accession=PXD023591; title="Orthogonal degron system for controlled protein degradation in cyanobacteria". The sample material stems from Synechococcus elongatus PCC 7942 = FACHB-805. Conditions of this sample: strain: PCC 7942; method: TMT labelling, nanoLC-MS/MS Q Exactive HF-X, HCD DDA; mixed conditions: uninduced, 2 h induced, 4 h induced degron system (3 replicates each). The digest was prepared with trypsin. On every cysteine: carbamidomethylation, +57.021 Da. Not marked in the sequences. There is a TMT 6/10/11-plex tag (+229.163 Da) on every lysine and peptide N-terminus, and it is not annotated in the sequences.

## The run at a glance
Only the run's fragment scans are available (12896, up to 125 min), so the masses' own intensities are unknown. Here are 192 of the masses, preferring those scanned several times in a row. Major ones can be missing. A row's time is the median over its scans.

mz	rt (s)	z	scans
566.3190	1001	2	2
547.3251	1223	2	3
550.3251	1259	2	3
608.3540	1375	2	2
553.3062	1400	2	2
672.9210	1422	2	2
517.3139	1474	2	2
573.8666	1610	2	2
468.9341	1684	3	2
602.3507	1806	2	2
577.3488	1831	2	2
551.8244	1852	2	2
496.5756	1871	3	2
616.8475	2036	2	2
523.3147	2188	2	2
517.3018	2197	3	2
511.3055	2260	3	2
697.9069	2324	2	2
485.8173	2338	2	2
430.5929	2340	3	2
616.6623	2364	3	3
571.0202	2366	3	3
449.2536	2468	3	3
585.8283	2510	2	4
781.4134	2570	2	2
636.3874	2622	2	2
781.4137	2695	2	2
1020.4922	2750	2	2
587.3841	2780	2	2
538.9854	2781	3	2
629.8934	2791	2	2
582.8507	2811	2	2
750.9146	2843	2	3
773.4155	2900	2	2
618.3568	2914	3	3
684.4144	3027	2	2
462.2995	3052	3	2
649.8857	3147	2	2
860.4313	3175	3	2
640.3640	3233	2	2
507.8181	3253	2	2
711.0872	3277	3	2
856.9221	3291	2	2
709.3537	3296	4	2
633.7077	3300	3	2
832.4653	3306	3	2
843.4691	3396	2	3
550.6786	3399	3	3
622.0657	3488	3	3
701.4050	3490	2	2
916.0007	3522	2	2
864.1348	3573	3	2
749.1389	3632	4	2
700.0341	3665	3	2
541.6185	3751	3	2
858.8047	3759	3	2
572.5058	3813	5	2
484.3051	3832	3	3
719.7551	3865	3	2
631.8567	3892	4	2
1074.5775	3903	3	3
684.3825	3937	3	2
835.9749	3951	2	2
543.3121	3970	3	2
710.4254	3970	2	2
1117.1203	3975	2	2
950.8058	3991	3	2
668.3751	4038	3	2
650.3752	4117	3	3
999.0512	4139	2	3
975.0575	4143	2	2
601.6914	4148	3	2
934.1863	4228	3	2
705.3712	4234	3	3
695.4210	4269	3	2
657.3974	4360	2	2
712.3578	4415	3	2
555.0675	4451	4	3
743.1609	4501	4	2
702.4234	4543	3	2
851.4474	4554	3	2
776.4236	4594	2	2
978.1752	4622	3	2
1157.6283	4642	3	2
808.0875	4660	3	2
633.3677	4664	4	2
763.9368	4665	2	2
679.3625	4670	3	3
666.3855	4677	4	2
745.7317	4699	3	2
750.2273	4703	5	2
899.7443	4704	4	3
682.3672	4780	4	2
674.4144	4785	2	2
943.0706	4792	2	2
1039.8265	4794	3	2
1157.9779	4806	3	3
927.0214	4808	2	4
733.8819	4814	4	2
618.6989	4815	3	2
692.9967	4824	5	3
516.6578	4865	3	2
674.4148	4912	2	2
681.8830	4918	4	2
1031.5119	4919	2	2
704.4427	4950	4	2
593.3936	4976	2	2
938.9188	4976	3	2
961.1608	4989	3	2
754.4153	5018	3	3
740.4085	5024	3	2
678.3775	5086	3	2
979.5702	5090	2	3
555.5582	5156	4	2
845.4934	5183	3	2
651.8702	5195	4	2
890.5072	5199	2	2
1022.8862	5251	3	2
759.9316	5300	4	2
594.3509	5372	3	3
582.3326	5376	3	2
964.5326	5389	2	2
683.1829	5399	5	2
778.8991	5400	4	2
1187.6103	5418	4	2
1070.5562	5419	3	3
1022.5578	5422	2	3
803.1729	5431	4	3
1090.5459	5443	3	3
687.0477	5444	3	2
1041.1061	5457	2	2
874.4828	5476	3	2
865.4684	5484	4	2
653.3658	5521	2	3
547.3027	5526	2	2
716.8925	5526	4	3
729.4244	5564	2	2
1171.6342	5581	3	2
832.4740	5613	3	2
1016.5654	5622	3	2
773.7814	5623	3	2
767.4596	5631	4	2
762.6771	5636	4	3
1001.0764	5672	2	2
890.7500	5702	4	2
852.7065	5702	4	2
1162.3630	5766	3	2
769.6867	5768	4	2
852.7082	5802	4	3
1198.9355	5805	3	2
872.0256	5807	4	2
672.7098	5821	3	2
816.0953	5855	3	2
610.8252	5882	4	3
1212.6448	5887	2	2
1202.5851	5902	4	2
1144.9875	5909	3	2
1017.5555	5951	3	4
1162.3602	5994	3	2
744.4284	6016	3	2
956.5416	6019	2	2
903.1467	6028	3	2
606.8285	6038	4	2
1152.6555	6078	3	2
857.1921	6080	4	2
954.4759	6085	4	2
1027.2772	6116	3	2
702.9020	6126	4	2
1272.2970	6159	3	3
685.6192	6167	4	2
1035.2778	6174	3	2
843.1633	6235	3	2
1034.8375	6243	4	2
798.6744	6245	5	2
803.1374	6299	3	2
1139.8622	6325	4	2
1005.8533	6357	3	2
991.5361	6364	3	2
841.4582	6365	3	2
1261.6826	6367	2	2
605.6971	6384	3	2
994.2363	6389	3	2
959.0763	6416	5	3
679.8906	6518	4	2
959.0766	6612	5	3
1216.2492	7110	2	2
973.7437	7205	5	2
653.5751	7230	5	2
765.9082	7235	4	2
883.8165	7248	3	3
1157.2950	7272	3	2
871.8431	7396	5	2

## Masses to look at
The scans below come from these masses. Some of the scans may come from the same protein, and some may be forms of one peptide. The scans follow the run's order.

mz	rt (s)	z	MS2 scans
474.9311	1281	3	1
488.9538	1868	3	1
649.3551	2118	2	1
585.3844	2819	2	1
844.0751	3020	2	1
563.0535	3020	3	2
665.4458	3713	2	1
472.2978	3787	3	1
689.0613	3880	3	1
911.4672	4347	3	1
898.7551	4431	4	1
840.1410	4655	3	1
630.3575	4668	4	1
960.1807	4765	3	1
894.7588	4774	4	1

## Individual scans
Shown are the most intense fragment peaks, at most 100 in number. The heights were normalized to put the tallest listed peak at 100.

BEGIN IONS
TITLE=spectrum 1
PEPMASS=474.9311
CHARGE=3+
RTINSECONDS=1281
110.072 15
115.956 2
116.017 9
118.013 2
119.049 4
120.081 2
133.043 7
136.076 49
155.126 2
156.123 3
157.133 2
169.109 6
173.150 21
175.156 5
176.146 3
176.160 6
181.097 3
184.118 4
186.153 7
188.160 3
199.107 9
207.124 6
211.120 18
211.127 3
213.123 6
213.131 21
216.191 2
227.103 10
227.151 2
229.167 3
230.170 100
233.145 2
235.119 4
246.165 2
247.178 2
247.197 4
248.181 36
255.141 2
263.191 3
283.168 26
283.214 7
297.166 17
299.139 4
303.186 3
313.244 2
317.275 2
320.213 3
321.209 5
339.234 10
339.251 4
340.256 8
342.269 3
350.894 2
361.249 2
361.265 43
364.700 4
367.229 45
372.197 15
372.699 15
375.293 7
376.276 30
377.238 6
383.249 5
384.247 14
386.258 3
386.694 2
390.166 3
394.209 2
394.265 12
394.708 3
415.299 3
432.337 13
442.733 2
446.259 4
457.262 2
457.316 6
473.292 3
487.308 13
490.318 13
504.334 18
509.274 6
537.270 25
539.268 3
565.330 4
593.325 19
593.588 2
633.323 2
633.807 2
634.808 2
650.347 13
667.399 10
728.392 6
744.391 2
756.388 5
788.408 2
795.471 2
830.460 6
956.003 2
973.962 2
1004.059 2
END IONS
Match: HPEYYQK [confident]
Fragment assignments: 110.072 is imm H, 136.076 is imm Y, 184.118 is b1^2+, 230.170 is tag ion, 297.166 is b3^2+, 339.234 is a1, 367.229 is b1, 376.276 is y1, 390.166 is int(PEY), 487.308 is y2-NH3, 504.334 is y2, 565.330 is a3, 593.325 is b3, 667.399 is y3, 728.392 is a4, 756.388 is b4, 830.460 is y4

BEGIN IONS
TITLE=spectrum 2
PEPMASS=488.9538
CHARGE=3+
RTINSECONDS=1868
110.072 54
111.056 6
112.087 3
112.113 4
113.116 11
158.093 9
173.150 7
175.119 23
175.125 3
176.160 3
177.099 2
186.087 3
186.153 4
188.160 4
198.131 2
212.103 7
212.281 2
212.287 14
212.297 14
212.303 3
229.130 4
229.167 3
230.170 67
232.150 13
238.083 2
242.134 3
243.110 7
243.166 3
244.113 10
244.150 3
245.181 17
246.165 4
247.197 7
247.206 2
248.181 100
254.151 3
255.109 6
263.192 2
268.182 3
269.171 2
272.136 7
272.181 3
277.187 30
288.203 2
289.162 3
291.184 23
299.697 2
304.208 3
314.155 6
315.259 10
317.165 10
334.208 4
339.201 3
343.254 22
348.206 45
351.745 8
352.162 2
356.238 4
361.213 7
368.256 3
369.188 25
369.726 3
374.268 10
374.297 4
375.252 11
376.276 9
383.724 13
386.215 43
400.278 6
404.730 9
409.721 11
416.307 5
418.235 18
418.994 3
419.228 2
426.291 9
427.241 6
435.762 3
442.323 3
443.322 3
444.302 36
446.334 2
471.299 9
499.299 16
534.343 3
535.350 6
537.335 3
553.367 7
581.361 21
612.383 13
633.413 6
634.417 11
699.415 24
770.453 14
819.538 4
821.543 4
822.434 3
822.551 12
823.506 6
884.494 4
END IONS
Match: LTHNASLIPNR [confident]
Fragment assignments: 110.072 is imm H, 112.087 is imm R-NH3, 158.093 is y1-NH3, 175.119 is y1, 186.087 is int(NA), 212.103 is int(PN), 230.170 is tag ion, 272.136 is y2-NH3, 289.162 is y2, 291.184 is b3^2+, 315.259 is a1, 339.201 is b4-H2O^2+, 343.254 is b1, 348.206 is b4^2+, 369.188 is y3-NH3, 383.724 is b5^2+, 386.215 is y3, 416.307 is a2, 418.235 is b6-H2O^2+, 426.291 is b2-H2O, 427.241 is b6^2+, 444.302 is b2, 499.299 is y4, 553.367 is a3, 581.361 is b3, 612.383 is y5, 699.415 is y6, 770.453 is y7, 884.494 is y8

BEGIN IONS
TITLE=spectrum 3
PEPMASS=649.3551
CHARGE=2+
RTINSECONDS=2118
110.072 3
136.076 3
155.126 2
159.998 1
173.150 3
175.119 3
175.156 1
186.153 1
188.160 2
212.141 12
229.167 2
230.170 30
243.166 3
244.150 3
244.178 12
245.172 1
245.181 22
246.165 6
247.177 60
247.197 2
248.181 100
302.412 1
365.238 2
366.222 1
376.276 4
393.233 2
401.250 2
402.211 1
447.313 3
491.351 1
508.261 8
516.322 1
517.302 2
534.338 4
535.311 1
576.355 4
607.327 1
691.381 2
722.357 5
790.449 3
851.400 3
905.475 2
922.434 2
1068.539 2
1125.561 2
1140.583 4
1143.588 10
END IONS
Match: YDVDEAK [probable]
Fragment assignments: 136.076 is imm Y, 230.170 is tag ion, 365.238 is a1, 376.276 is y1, 393.233 is b1, 447.313 is y2, 508.261 is b2, 576.355 is y3, 607.327 is b3, 691.381 is y4, 722.357 is b4, 790.449 is y5, 851.400 is b5, 905.475 is y6, 922.434 is b6

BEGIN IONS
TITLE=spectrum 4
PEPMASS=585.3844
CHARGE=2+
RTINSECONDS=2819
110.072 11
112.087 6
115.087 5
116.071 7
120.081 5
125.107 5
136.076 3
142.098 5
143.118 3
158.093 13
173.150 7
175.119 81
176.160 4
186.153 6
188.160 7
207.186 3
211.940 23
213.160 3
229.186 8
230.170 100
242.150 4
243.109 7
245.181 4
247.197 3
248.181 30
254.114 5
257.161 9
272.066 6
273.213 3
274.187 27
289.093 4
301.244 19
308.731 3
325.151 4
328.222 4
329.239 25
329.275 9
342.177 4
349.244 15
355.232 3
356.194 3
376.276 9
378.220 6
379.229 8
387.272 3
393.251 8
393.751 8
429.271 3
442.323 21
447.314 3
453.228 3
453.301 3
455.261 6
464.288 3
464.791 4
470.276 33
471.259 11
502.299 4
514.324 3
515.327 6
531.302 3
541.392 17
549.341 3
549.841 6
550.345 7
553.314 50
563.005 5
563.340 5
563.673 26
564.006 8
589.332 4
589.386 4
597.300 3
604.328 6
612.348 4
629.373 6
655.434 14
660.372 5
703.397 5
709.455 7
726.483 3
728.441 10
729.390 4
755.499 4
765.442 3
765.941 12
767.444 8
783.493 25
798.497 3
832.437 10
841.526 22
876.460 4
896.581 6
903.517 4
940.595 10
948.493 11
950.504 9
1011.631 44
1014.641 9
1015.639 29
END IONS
Match: VIVNQIVR [confident]
Fragment assignments: 112.087 is imm R-NH3, 158.093 is y1-NH3, 175.119 is y1, 230.170 is tag ion, 257.161 is y2-NH3, 274.187 is y2, 301.244 is a1, 329.239 is b1, 342.177 is int(VNQ), 356.194 is int(NQI), 387.272 is y3, 442.323 is b2, 455.261 is int(IVNQ), 515.327 is y4, 541.392 is b3, 612.348 is y5-NH3, 629.373 is y5, 655.434 is b4, 728.441 is y6, 755.499 is a5, 783.493 is b5, 841.526 is y7, 896.581 is b6

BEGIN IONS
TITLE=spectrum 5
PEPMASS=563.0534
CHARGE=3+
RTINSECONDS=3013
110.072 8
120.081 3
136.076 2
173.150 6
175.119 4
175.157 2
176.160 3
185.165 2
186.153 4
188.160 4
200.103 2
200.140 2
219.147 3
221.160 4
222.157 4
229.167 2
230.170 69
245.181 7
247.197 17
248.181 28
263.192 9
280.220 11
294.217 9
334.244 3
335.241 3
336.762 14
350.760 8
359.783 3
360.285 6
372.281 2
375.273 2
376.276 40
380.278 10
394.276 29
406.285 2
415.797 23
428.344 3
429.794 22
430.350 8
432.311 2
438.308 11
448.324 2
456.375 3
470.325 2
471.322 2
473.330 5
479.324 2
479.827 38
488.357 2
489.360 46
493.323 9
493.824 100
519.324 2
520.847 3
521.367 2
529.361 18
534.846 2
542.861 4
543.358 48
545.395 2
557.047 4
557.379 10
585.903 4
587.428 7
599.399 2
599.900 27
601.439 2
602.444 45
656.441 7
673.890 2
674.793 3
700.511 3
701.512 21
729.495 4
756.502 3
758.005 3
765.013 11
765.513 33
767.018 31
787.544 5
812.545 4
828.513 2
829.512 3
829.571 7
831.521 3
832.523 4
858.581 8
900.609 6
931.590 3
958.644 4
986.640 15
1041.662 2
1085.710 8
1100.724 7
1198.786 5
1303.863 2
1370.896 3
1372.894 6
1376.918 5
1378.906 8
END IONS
Match: KLSAQVLLK [confident]
Fragment assignments: 200.103 is int(AQ), 230.170 is tag ion, 245.181 is y2^2+, 294.217 is b1^2+, 350.760 is b2^2+, 376.276 is y1, 394.276 is b3^2+, 429.794 is b4^2+, 489.360 is y2, 493.824 is b5^2+, 534.846 is b6-NH3^2+, 543.358 is b6^2+, 557.047 is prec-H2O^3+, 557.379 is prec-NH3^3+, 587.428 is b1, 599.900 is b7^2+, 602.444 is y3, 656.441 is b8^2+, 700.511 is b2, 701.512 is y4, 787.544 is b3, 812.545 is y5-NH3, 829.571 is y5, 858.581 is b4, 900.609 is y6, 958.644 is a5, 986.640 is b5, 1085.710 is b6, 1100.724 is y8, 1198.786 is b7

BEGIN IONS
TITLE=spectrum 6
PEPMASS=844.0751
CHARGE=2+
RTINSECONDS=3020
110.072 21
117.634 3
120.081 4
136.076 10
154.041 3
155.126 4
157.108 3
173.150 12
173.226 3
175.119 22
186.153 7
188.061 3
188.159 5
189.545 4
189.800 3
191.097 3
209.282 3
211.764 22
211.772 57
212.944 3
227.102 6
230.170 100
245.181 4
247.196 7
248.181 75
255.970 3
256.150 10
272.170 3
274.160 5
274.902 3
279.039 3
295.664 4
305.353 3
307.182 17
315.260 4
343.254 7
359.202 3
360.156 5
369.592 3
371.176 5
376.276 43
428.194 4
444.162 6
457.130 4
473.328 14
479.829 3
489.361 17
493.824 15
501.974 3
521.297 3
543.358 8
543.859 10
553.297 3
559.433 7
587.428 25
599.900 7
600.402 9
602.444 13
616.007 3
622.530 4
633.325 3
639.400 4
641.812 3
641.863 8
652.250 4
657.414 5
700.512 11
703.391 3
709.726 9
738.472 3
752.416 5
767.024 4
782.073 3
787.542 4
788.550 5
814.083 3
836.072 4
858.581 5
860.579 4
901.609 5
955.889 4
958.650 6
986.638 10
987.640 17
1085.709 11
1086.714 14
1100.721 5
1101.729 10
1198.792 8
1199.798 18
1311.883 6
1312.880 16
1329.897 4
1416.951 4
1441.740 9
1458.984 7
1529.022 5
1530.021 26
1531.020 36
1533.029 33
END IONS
Same neutral mass as scan 5, at another charge and at about the same time. The peaks in common include scan 5's b6, b6^2+, b7, b7^2+, y1, y2, y3 and y8.
Match: KLSAQVLLK [confident]
Fragment assignments: 230.170 is tag ion, 376.276 is y1, 489.361 is y2, 493.824 is b5^2+, 543.358 is b6^2+, 543.859 is b6^2+ iso1, 559.433 is a1, 587.428 is b1, 599.900 is b7^2+, 600.402 is b7^2+ iso1, 602.444 is y3, 700.512 is b2, 787.542 is b3, 858.581 is b4, 958.650 is a5, 986.638 is b5, 987.640 is y7, 1085.709 is b6, 1086.714 is b6 iso1, 1100.721 is y8, 1198.792 is b7, 1311.883 is b8

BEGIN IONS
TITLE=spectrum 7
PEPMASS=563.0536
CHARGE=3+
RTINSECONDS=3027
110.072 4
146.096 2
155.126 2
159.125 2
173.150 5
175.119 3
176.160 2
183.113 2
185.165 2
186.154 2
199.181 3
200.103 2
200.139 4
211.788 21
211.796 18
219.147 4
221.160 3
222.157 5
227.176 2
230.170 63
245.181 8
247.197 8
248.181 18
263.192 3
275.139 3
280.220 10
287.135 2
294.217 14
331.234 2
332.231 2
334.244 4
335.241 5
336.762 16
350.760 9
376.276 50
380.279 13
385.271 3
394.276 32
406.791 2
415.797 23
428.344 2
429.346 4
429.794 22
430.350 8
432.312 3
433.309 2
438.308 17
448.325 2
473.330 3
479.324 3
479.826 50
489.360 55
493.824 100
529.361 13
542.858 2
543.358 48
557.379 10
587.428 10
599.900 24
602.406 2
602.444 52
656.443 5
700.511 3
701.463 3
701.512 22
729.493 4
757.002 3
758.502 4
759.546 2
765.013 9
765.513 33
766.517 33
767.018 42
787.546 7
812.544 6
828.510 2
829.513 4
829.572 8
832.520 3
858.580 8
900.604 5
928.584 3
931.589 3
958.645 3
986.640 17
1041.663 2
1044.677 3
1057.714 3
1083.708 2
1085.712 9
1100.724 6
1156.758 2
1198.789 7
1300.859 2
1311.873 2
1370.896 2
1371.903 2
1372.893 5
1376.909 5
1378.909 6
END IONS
The same precursor as scan 5 and at about the same time. Shared peaks include that scan's y1, y2, y2^2+, y3, y4, y5, y6 and y8.
Match: KLSAQVLLK [confident]
Fragment assignments: 199.181 is int(LL-CO), 200.103 is int(AQ), 227.176 is int(LL), 230.170 is tag ion, 245.181 is y2^2+, 287.135 is int(SAQ), 294.217 is b1^2+, 350.760 is b2^2+, 376.276 is y1, 385.271 is b3-H2O^2+, 394.276 is b3^2+, 429.794 is b4^2+, 489.360 is y2, 493.824 is b5^2+, 543.358 is b6^2+, 557.379 is prec-NH3^3+, 587.428 is b1, 599.900 is b7^2+, 602.444 is y3, 656.443 is b8^2+, 700.511 is b2, 701.512 is y4, 759.546 is a3, 787.546 is b3, 812.544 is y5-NH3, 829.572 is y5, 858.580 is b4, 900.604 is y6, 958.645 is a5, 986.640 is b5, 1057.714 is a6, 1085.712 is b6, 1100.724 is y8, 1198.789 is b7, 1311.873 is b8

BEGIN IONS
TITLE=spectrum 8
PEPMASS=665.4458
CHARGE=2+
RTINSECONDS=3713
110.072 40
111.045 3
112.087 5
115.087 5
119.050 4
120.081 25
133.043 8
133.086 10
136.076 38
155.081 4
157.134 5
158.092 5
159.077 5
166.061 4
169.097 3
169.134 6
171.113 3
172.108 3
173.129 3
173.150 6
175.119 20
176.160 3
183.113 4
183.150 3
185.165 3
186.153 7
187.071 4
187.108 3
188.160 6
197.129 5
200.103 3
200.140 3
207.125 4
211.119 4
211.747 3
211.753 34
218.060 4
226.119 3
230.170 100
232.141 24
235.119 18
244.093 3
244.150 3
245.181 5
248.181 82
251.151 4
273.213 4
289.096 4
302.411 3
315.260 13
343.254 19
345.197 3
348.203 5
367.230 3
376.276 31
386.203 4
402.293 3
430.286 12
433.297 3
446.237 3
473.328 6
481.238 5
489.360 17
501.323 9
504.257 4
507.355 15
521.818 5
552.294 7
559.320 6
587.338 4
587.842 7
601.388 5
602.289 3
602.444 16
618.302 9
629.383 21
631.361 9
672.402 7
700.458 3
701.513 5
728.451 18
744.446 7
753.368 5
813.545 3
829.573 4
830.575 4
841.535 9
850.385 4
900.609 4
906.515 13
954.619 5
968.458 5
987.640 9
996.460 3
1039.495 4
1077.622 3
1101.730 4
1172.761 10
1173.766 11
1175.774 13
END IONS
Relative to scan 6, the neutral mass is about 357.26 Da lighter. The peaks in common include scan 6's y1, y2, y3 and y7. Shifted by that mass: that scan's b2 to 343.254 (b1 here), b3 to 430.286 (b2 here), b4 to 501.323 (b3 here), b5 to 629.383 (b4 here), b6 to 728.451 (b5 here).
Match: LSAQVLLK [confident]
Fragment assignments: 230.170 is tag ion, 315.260 is a1, 343.254 is b1, 376.276 is y1, 386.203 is int(SAQV), 402.293 is a2, 430.286 is b2, 473.328 is a3, 489.360 is y2, 501.323 is b3, 601.388 is a4, 602.444 is y3, 629.383 is b4, 700.458 is a5, 701.513 is y4, 728.451 is b5, 813.545 is a6, 829.573 is y5, 830.575 is y5 iso1, 841.535 is b6, 900.609 is y6, 954.619 is b7, 987.640 is y7

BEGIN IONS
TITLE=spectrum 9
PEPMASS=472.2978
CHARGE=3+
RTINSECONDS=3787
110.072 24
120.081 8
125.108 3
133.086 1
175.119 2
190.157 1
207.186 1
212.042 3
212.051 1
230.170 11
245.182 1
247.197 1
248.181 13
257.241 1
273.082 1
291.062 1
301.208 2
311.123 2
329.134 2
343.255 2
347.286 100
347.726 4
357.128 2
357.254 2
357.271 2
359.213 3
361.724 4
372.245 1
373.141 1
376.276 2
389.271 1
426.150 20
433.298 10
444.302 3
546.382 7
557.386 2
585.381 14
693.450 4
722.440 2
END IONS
Match: LELHFLGK [confident]
Fragment assignments: 110.072 is imm H, 120.081 is imm F, 230.170 is tag ion, 343.255 is b1, 361.724 is b4^2+, 376.276 is y1, 433.298 is y2, 444.302 is a2, 546.382 is y3, 557.386 is a3, 585.381 is b3, 693.450 is y4, 722.440 is b4

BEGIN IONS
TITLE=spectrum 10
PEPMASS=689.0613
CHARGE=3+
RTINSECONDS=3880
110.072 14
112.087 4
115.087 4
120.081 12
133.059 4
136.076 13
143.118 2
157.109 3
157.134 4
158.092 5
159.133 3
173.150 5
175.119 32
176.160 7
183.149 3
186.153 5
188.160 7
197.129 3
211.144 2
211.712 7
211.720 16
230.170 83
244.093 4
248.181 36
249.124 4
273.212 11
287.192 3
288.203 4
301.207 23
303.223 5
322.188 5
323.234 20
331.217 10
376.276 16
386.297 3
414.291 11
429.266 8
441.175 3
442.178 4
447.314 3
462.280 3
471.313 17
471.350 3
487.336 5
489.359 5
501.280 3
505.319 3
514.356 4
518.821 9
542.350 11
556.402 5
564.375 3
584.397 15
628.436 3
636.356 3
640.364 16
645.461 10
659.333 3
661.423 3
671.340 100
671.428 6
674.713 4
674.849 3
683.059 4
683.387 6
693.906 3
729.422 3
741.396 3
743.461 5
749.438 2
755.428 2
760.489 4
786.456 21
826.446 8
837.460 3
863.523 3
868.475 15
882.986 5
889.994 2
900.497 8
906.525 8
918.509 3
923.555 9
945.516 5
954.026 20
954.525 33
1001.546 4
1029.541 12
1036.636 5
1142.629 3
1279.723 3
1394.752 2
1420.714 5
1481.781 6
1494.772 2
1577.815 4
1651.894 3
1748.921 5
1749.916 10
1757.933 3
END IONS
Match: ALGLSDNEIYDKLR [confident]
Fragment assignments: 112.087 is imm R-NH3, 136.076 is imm Y, 157.109 is y1-H2O, 158.092 is y1-NH3, 175.119 is y1, 230.170 is tag ion, 273.212 is a1, 288.203 is y2, 301.207 is b1, 323.234 is y3^2+, 386.297 is a2, 414.291 is b2, 462.280 is y5^2+, 471.313 is b3, 518.821 is y6^2+, 556.402 is a4, 584.397 is b4, 628.436 is y3-NH3, 636.356 is int(YDK), 640.364 is y8^2+, 645.461 is y3, 671.428 is b5, 683.059 is prec-H2O^3+, 683.387 is prec-NH3^3+, 741.396 is y10^2+, 743.461 is y4-NH3, 749.438 is int(IYDK), 760.489 is y4, 786.456 is b6, 826.446 is y12^2+, 882.986 is y13^2+, 900.497 is b7, 906.525 is y5-NH3, 923.555 is y5, 1001.546 is a8, 1029.541 is b8, 1036.636 is y6, 1142.629 is b9, 1279.723 is y8, 1394.752 is y9, 1420.714 is b11, 1481.781 is y10, 1651.894 is y12

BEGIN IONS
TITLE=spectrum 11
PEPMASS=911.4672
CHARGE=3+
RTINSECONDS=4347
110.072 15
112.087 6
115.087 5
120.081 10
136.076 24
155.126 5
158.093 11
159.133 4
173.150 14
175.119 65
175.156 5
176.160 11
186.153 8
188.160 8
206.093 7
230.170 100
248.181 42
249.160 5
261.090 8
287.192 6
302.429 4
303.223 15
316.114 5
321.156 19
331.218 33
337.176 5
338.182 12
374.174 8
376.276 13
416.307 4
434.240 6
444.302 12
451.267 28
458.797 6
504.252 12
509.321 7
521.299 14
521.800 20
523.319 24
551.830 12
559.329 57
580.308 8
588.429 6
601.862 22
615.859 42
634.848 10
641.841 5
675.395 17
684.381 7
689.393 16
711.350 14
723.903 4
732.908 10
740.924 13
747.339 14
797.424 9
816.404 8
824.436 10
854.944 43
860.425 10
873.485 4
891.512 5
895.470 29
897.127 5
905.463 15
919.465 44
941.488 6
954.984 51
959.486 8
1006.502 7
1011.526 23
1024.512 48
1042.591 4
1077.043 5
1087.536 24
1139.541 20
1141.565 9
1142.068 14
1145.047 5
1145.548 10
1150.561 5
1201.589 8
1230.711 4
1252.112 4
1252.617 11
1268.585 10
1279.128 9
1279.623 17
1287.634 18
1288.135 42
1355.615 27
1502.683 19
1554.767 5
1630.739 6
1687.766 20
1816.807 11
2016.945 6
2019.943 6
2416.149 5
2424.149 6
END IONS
Match: TIDKEGQFSEDEALMELYR [confident]
Fragment assignments: 112.087 is imm R-NH3, 120.081 is imm F, 136.076 is imm Y, 158.093 is y1-NH3, 175.119 is y1, 230.170 is tag ion, 261.090 is int(ME), 303.223 is a1, 316.114 is int(DEA), 321.156 is y2-NH3, 331.218 is b1, 338.182 is y2, 374.174 is int(LME), 416.307 is a2, 434.240 is y3-NH3, 444.302 is b2, 451.267 is y3, 458.797 is b4^2+, 504.252 is y8-NH3^2+, 523.319 is b5^2+, 551.830 is b6^2+, 559.329 is b3, 580.308 is y4, 615.859 is b7^2+, 689.393 is b8^2+, 711.350 is y5, 723.903 is b9-H2O^2+, 732.908 is b9^2+, 797.424 is b10^2+, 824.436 is y6, 854.944 is b11^2+, 895.470 is y7, 905.463 is prec-H2O^3+, 919.465 is b12^2+, 954.984 is b13^2+, 1006.502 is y8-H2O, 1011.526 is b14^2+, 1024.512 is y8, 1077.043 is b15^2+, 1087.536 is y16^2+, 1139.541 is y9, 1141.565 is b16^2+, 1142.068 is b16^2+ iso1, 1145.047 is y17^2+, 1145.548 is y17^2+ iso1, 1201.589 is y18^2+, 1230.711 is b7, 1268.585 is y10, 1355.615 is y11, 1502.683 is y12, 1630.739 is y13, 1687.766 is y14, 1816.807 is y15

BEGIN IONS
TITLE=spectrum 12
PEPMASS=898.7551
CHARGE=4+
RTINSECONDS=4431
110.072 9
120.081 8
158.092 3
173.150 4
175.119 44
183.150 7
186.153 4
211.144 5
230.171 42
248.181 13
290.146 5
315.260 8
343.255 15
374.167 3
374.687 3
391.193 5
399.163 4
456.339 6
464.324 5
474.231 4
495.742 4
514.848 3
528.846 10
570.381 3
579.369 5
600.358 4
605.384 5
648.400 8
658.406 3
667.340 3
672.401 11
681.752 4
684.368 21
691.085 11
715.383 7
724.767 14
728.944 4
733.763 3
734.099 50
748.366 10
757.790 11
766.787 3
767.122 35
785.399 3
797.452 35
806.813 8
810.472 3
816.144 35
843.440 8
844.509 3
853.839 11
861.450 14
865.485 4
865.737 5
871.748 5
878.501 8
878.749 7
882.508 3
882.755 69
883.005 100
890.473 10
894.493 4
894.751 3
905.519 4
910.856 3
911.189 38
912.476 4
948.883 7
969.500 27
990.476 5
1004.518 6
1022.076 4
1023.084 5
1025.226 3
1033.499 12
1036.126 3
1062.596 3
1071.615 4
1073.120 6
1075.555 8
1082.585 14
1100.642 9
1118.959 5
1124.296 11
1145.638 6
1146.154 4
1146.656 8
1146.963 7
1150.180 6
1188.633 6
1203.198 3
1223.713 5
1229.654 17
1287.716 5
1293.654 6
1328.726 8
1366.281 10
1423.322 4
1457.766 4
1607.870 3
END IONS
Match: LINKETGEIKEQEVFIGDLPLM[Oxidation]TDR [confident]
Fragment assignments: 120.081 is imm F, 158.092 is y1-NH3, 175.119 is y1, 183.150 is int(LP-CO), 211.144 is int(LP), 230.171 is tag ion, 290.146 is y2, 315.260 is a1, 343.255 is b1, 374.167 is y3-NH3, 374.687 is y6^2+, 391.193 is y3, 456.339 is b2, 464.324 is b4^2+, 474.231 is y4-CH4SO, 528.846 is b5^2+, 570.381 is b3, 579.369 is b6^2+, 605.384 is b10^3+, 648.400 is b11^3+, 672.401 is b8^2+, 684.368 is y6-CH4SO, 691.085 is b12^3+, 728.944 is b9^2+, 734.099 is b13^3+, 748.366 is y6, 767.122 is b14^3+, 797.452 is y7-CH4SO, 816.144 is b15^3+, 843.440 is y7-H2O, 853.839 is b16^3+, 861.450 is y7, 882.755 is prec-CH4SO^4+, 883.005 is prec-CH4SO^4+ iso1, 894.493 is prec-NH3^4+, 894.751 is prec-NH3^4+ iso1, 911.189 is b18^3+, 912.476 is y8-CH4SO, 948.883 is b19^3+, 969.500 is y9-CH4SO, 1033.499 is y9, 1036.126 is b12^2+, 1082.585 is y10-CH4SO, 1100.642 is b13^2+, 1150.180 is b14^2+, 1223.713 is b15^2+, 1229.654 is y11-CH4SO, 1293.654 is y11, 1328.726 is y12-CH4SO, 1366.281 is b18^2+, 1457.766 is y13-CH4SO

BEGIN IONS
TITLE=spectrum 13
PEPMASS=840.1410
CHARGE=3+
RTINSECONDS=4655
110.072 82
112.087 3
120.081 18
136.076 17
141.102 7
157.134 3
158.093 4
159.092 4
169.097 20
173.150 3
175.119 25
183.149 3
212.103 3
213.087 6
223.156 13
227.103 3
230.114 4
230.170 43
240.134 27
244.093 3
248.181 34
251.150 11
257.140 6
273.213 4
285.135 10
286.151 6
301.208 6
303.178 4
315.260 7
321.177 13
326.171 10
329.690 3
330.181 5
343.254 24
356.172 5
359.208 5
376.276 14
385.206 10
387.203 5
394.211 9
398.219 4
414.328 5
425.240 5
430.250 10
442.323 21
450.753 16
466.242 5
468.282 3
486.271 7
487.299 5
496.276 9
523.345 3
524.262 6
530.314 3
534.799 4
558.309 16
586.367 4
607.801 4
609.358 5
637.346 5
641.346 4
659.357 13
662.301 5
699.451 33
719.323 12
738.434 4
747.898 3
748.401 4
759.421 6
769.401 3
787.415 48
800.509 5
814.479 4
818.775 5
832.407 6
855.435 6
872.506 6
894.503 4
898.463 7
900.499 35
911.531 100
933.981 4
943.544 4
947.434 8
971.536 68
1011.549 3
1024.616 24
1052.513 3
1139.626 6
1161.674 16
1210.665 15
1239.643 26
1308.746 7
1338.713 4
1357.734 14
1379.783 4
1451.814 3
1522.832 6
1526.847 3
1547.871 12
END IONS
Match: AEQTQLAPAAFHLPDLVAIQR [confident]
Fragment assignments: 110.072 is imm H, 112.087 is imm R-NH3, 120.081 is imm F, 141.102 is int(AP-CO), 158.093 is y1-NH3, 169.097 is int(AP), 175.119 is y1, 212.103 is int(QT-H2O), 213.087 is int(PD), 223.156 is int(HL-CO), 230.114 is int(QT), 230.170 is tag ion, 240.134 is int(APA), 251.150 is int(HL), 257.140 is int(FH-CO), 273.213 is a1, 285.135 is int(FH), 286.151 is y2-NH3, 301.208 is b1, 303.178 is y2, 326.171 is int(LPD), 356.172 is int(AFH), 387.203 is int(PAAF), 398.219 is int(FHL), 425.240 is int(PDLV), 430.250 is b2, 487.299 is y4, 496.276 is int(PDLVA), 524.262 is int(PAAFH), 530.314 is a3, 558.309 is b3, 586.367 is y5, 609.358 is int(PDLVAI), 637.346 is int(PAAFHL), 641.346 is b4-H2O, 659.357 is b4, 699.451 is y6, 747.898 is b12^2+, 748.401 is b12^2+ iso1, 759.421 is a5, 769.401 is b5-H2O, 787.415 is b5, 814.479 is y7, 872.506 is a6, 894.503 is y8-NH3, 900.499 is b6, 911.531 is y8, 943.544 is a7, 971.536 is b7, 1024.616 is y9, 1139.626 is b9, 1161.674 is y10, 1210.665 is b10, 1308.746 is y11, 1357.734 is b11, 1379.783 is y12, 1547.871 is y14

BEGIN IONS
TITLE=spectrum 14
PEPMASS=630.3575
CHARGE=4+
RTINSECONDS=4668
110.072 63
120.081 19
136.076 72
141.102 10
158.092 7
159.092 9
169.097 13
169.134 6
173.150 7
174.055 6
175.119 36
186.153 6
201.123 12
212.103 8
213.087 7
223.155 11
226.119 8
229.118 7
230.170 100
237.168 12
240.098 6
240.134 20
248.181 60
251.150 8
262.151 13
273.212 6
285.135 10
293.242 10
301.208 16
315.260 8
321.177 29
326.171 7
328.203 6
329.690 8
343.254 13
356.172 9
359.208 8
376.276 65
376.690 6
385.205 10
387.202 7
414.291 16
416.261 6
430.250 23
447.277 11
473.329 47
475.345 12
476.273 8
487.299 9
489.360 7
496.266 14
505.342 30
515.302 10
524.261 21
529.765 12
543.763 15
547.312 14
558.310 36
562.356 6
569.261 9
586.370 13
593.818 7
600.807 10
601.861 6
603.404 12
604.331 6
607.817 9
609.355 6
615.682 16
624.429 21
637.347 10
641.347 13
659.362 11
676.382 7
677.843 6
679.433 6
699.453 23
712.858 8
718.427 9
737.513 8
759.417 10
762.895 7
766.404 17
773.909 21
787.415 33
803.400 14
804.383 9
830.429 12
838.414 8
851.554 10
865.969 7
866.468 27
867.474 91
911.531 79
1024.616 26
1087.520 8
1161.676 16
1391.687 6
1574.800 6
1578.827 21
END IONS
Same neutral mass as scan 13, in a different charge state and at about the same time. Recurring here: that scan's b5, y1, y4, y5, y6, y8, y9 and y10.
Match: AEQTQLAPAAFHLPDLVAIQR [confident]
Fragment assignments: 110.072 is imm H, 120.081 is imm F, 158.092 is y1-NH3, 175.119 is y1, 230.170 is tag ion, 240.134 is int(APA), 273.212 is a1, 301.208 is b1, 326.171 is int(LPD), 356.172 is int(AFH), 387.202 is int(PAAF), 416.261 is y3, 430.250 is b2, 487.299 is y4, 524.261 is int(PAAFH), 558.310 is b3, 586.370 is y5, 637.347 is int(PAAFHL), 641.347 is b4-H2O, 659.362 is b4, 699.453 is y6, 759.417 is a5, 787.415 is b5, 911.531 is y8, 1024.616 is y9, 1161.676 is y10

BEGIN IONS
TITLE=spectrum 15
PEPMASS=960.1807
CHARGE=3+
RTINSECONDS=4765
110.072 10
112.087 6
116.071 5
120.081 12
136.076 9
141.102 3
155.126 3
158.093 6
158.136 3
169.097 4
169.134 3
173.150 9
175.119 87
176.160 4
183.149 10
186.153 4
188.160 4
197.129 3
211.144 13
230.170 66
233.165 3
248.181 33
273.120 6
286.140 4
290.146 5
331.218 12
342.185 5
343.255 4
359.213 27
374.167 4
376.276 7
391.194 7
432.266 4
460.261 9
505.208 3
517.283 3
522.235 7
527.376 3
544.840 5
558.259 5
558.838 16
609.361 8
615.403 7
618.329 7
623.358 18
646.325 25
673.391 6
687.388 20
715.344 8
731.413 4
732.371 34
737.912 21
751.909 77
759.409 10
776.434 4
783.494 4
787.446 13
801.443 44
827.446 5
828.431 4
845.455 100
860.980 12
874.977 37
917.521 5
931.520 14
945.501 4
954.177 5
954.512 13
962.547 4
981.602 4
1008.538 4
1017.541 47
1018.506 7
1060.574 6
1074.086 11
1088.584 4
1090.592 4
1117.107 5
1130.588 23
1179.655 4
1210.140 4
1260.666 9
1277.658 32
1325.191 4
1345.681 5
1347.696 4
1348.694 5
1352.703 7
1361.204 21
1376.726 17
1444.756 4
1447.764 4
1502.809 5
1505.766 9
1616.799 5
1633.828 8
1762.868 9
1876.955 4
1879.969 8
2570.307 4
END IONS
Relative to scan 12, this peptide measures about 713.47 Da lighter. The peaks in common include scan 12's y1, y2 and y3.
Match: ETGEIKEQEVFIGDLPLMTDR [confident]
Fragment assignments: 112.087 is imm R-NH3, 120.081 is imm F, 158.093 is y1-NH3, 175.119 is y1, 183.149 is int(LP-CO), 211.144 is int(LP), 230.170 is tag ion, 273.120 is y2-NH3, 286.140 is int(IGD), 290.146 is y2, 331.218 is a1, 342.185 is int(PLM), 359.213 is b1, 374.167 is y3-NH3, 391.194 is y3, 432.266 is a2, 460.261 is b2, 505.208 is y4-NH3, 517.283 is b3, 522.235 is y4, 558.259 is int(PLMTD), 558.838 is b6^2+, 618.329 is a4, 623.358 is b7^2+, 646.325 is b4, 687.388 is b8^2+, 715.344 is y6-NH3, 731.413 is a5, 732.371 is y6, 751.909 is b9^2+, 759.409 is b5, 801.443 is b10^2+, 827.446 is y7-H2O, 828.431 is y7-NH3, 845.455 is y7, 874.977 is b11^2+, 931.520 is b12^2+, 954.177 is prec-H2O^3+, 954.512 is prec-NH3^3+, 1008.538 is b14-H2O^2+, 1017.541 is b14^2+, 1060.574 is y16^2+, 1074.086 is b15^2+, 1117.107 is y17^2+, 1130.588 is y10, 1210.140 is y19^2+, 1260.666 is y20^2+, 1277.658 is y11, 1352.703 is b20^2+, 1376.726 is y12, 1502.809 is b9, 1505.766 is y13, 1616.799 is y14-NH3, 1633.828 is y14, 1762.868 is y15

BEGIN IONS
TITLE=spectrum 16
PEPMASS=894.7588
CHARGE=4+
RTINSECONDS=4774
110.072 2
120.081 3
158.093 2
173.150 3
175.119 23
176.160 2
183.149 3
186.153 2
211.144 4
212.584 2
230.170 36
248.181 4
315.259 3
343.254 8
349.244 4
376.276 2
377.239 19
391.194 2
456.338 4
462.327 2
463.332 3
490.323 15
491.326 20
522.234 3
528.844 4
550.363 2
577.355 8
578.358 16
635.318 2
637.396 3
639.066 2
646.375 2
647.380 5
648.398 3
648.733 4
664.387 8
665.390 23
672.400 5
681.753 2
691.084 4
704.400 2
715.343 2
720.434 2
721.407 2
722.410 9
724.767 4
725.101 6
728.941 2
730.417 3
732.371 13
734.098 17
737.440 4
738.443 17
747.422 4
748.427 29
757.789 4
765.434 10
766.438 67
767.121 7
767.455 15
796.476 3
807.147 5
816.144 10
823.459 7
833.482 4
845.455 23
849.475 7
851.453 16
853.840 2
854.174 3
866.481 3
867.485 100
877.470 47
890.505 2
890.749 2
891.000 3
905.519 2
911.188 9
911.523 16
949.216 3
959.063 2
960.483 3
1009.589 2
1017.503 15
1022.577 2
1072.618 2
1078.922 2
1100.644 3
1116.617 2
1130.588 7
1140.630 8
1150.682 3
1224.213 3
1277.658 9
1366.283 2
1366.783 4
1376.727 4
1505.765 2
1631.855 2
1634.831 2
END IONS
Compared with scan 12, this peptide measures about 15.99 Da lighter. Shared peaks include scan 12's b13^3+, b14^3+, b15^3+, b16^3+, b18^2+, b18^3+, y1 and y3. Shifted by that mass: scan 12's y6 to 732.371, y7 to 845.455, y9 to 1017.503, y11 to 1277.658.
Match: LINKETGEIKEQEVFIGDLPLMTDR [confident]
Fragment assignments: 120.081 is imm F, 158.093 is y1-NH3, 175.119 is y1, 230.170 is tag ion, 315.259 is a1, 343.254 is b1, 391.194 is y3, 456.338 is b2, 522.234 is y4, 528.844 is b5^2+, 635.318 is y5, 648.398 is b11^3+, 648.733 is b11^3+ iso1, 672.400 is b8^2+, 691.084 is b12^3+, 715.343 is y6-NH3, 720.434 is b9-NH3^2+, 728.941 is b9^2+, 732.371 is y6, 734.098 is b13^3+, 767.121 is b14^3+, 767.455 is b14^3+ iso1, 816.144 is b15^3+, 845.455 is y7, 853.840 is b16^3+, 854.174 is b16^3+ iso1, 890.505 is prec-NH3^4+, 890.749 is prec-NH3^4+ iso1, 891.000 is prec-NH3^4+ iso2, 911.188 is b18^3+, 911.523 is b18^3+ iso1, 960.483 is y8, 1017.503 is y9, 1100.644 is b13^2+, 1130.588 is y10, 1277.658 is y11, 1366.283 is b18^2+, 1366.783 is b18^2+ iso1, 1376.727 is y12, 1505.765 is y13

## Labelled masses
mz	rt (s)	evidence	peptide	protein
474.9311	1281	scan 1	HPEYYQK	rpoB
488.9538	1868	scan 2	LTHNASLIPNR	rpoB
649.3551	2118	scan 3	YDVDEAK	rpoB
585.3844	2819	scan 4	VIVNQIVR	rpoB
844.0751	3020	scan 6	KLSAQVLLK	rpoB
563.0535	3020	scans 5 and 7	KLSAQVLLK	rpoB
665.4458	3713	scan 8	LSAQVLLK	rpoB
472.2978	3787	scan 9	LELHFLGK	rpoB
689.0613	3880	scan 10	ALGLSDNEIYDKLR	rpoB
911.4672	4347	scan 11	TIDKEGQFSEDEALMELYR	rpoB
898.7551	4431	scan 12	LINKETGEIKEQEVFIGDLPLM[Oxidation]TDR	rpoB
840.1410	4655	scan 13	AEQTQLAPAAFHLPDLVAIQR	rpoB
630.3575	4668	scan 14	AEQTQLAPAAFHLPDLVAIQR	rpoB
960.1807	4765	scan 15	ETGEIKEQEVFIGDLPLMTDR	rpoB
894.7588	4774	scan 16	LINKETGEIKEQEVFIGDLPLMTDR	rpoB

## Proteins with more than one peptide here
- Scans 1, 2, 3, 4, 5, 6, 7, 8, 9, 10, 11, 12, 13, 14, 15 and 16: 12 peptides of DNA-directed RNA polymerase subunit beta (rpoB, Q31N17). These scans cover residues 2-22, 50-57, 66-72, 88-112, 123-130, 146-156 and 179-227 of its 1100 residues.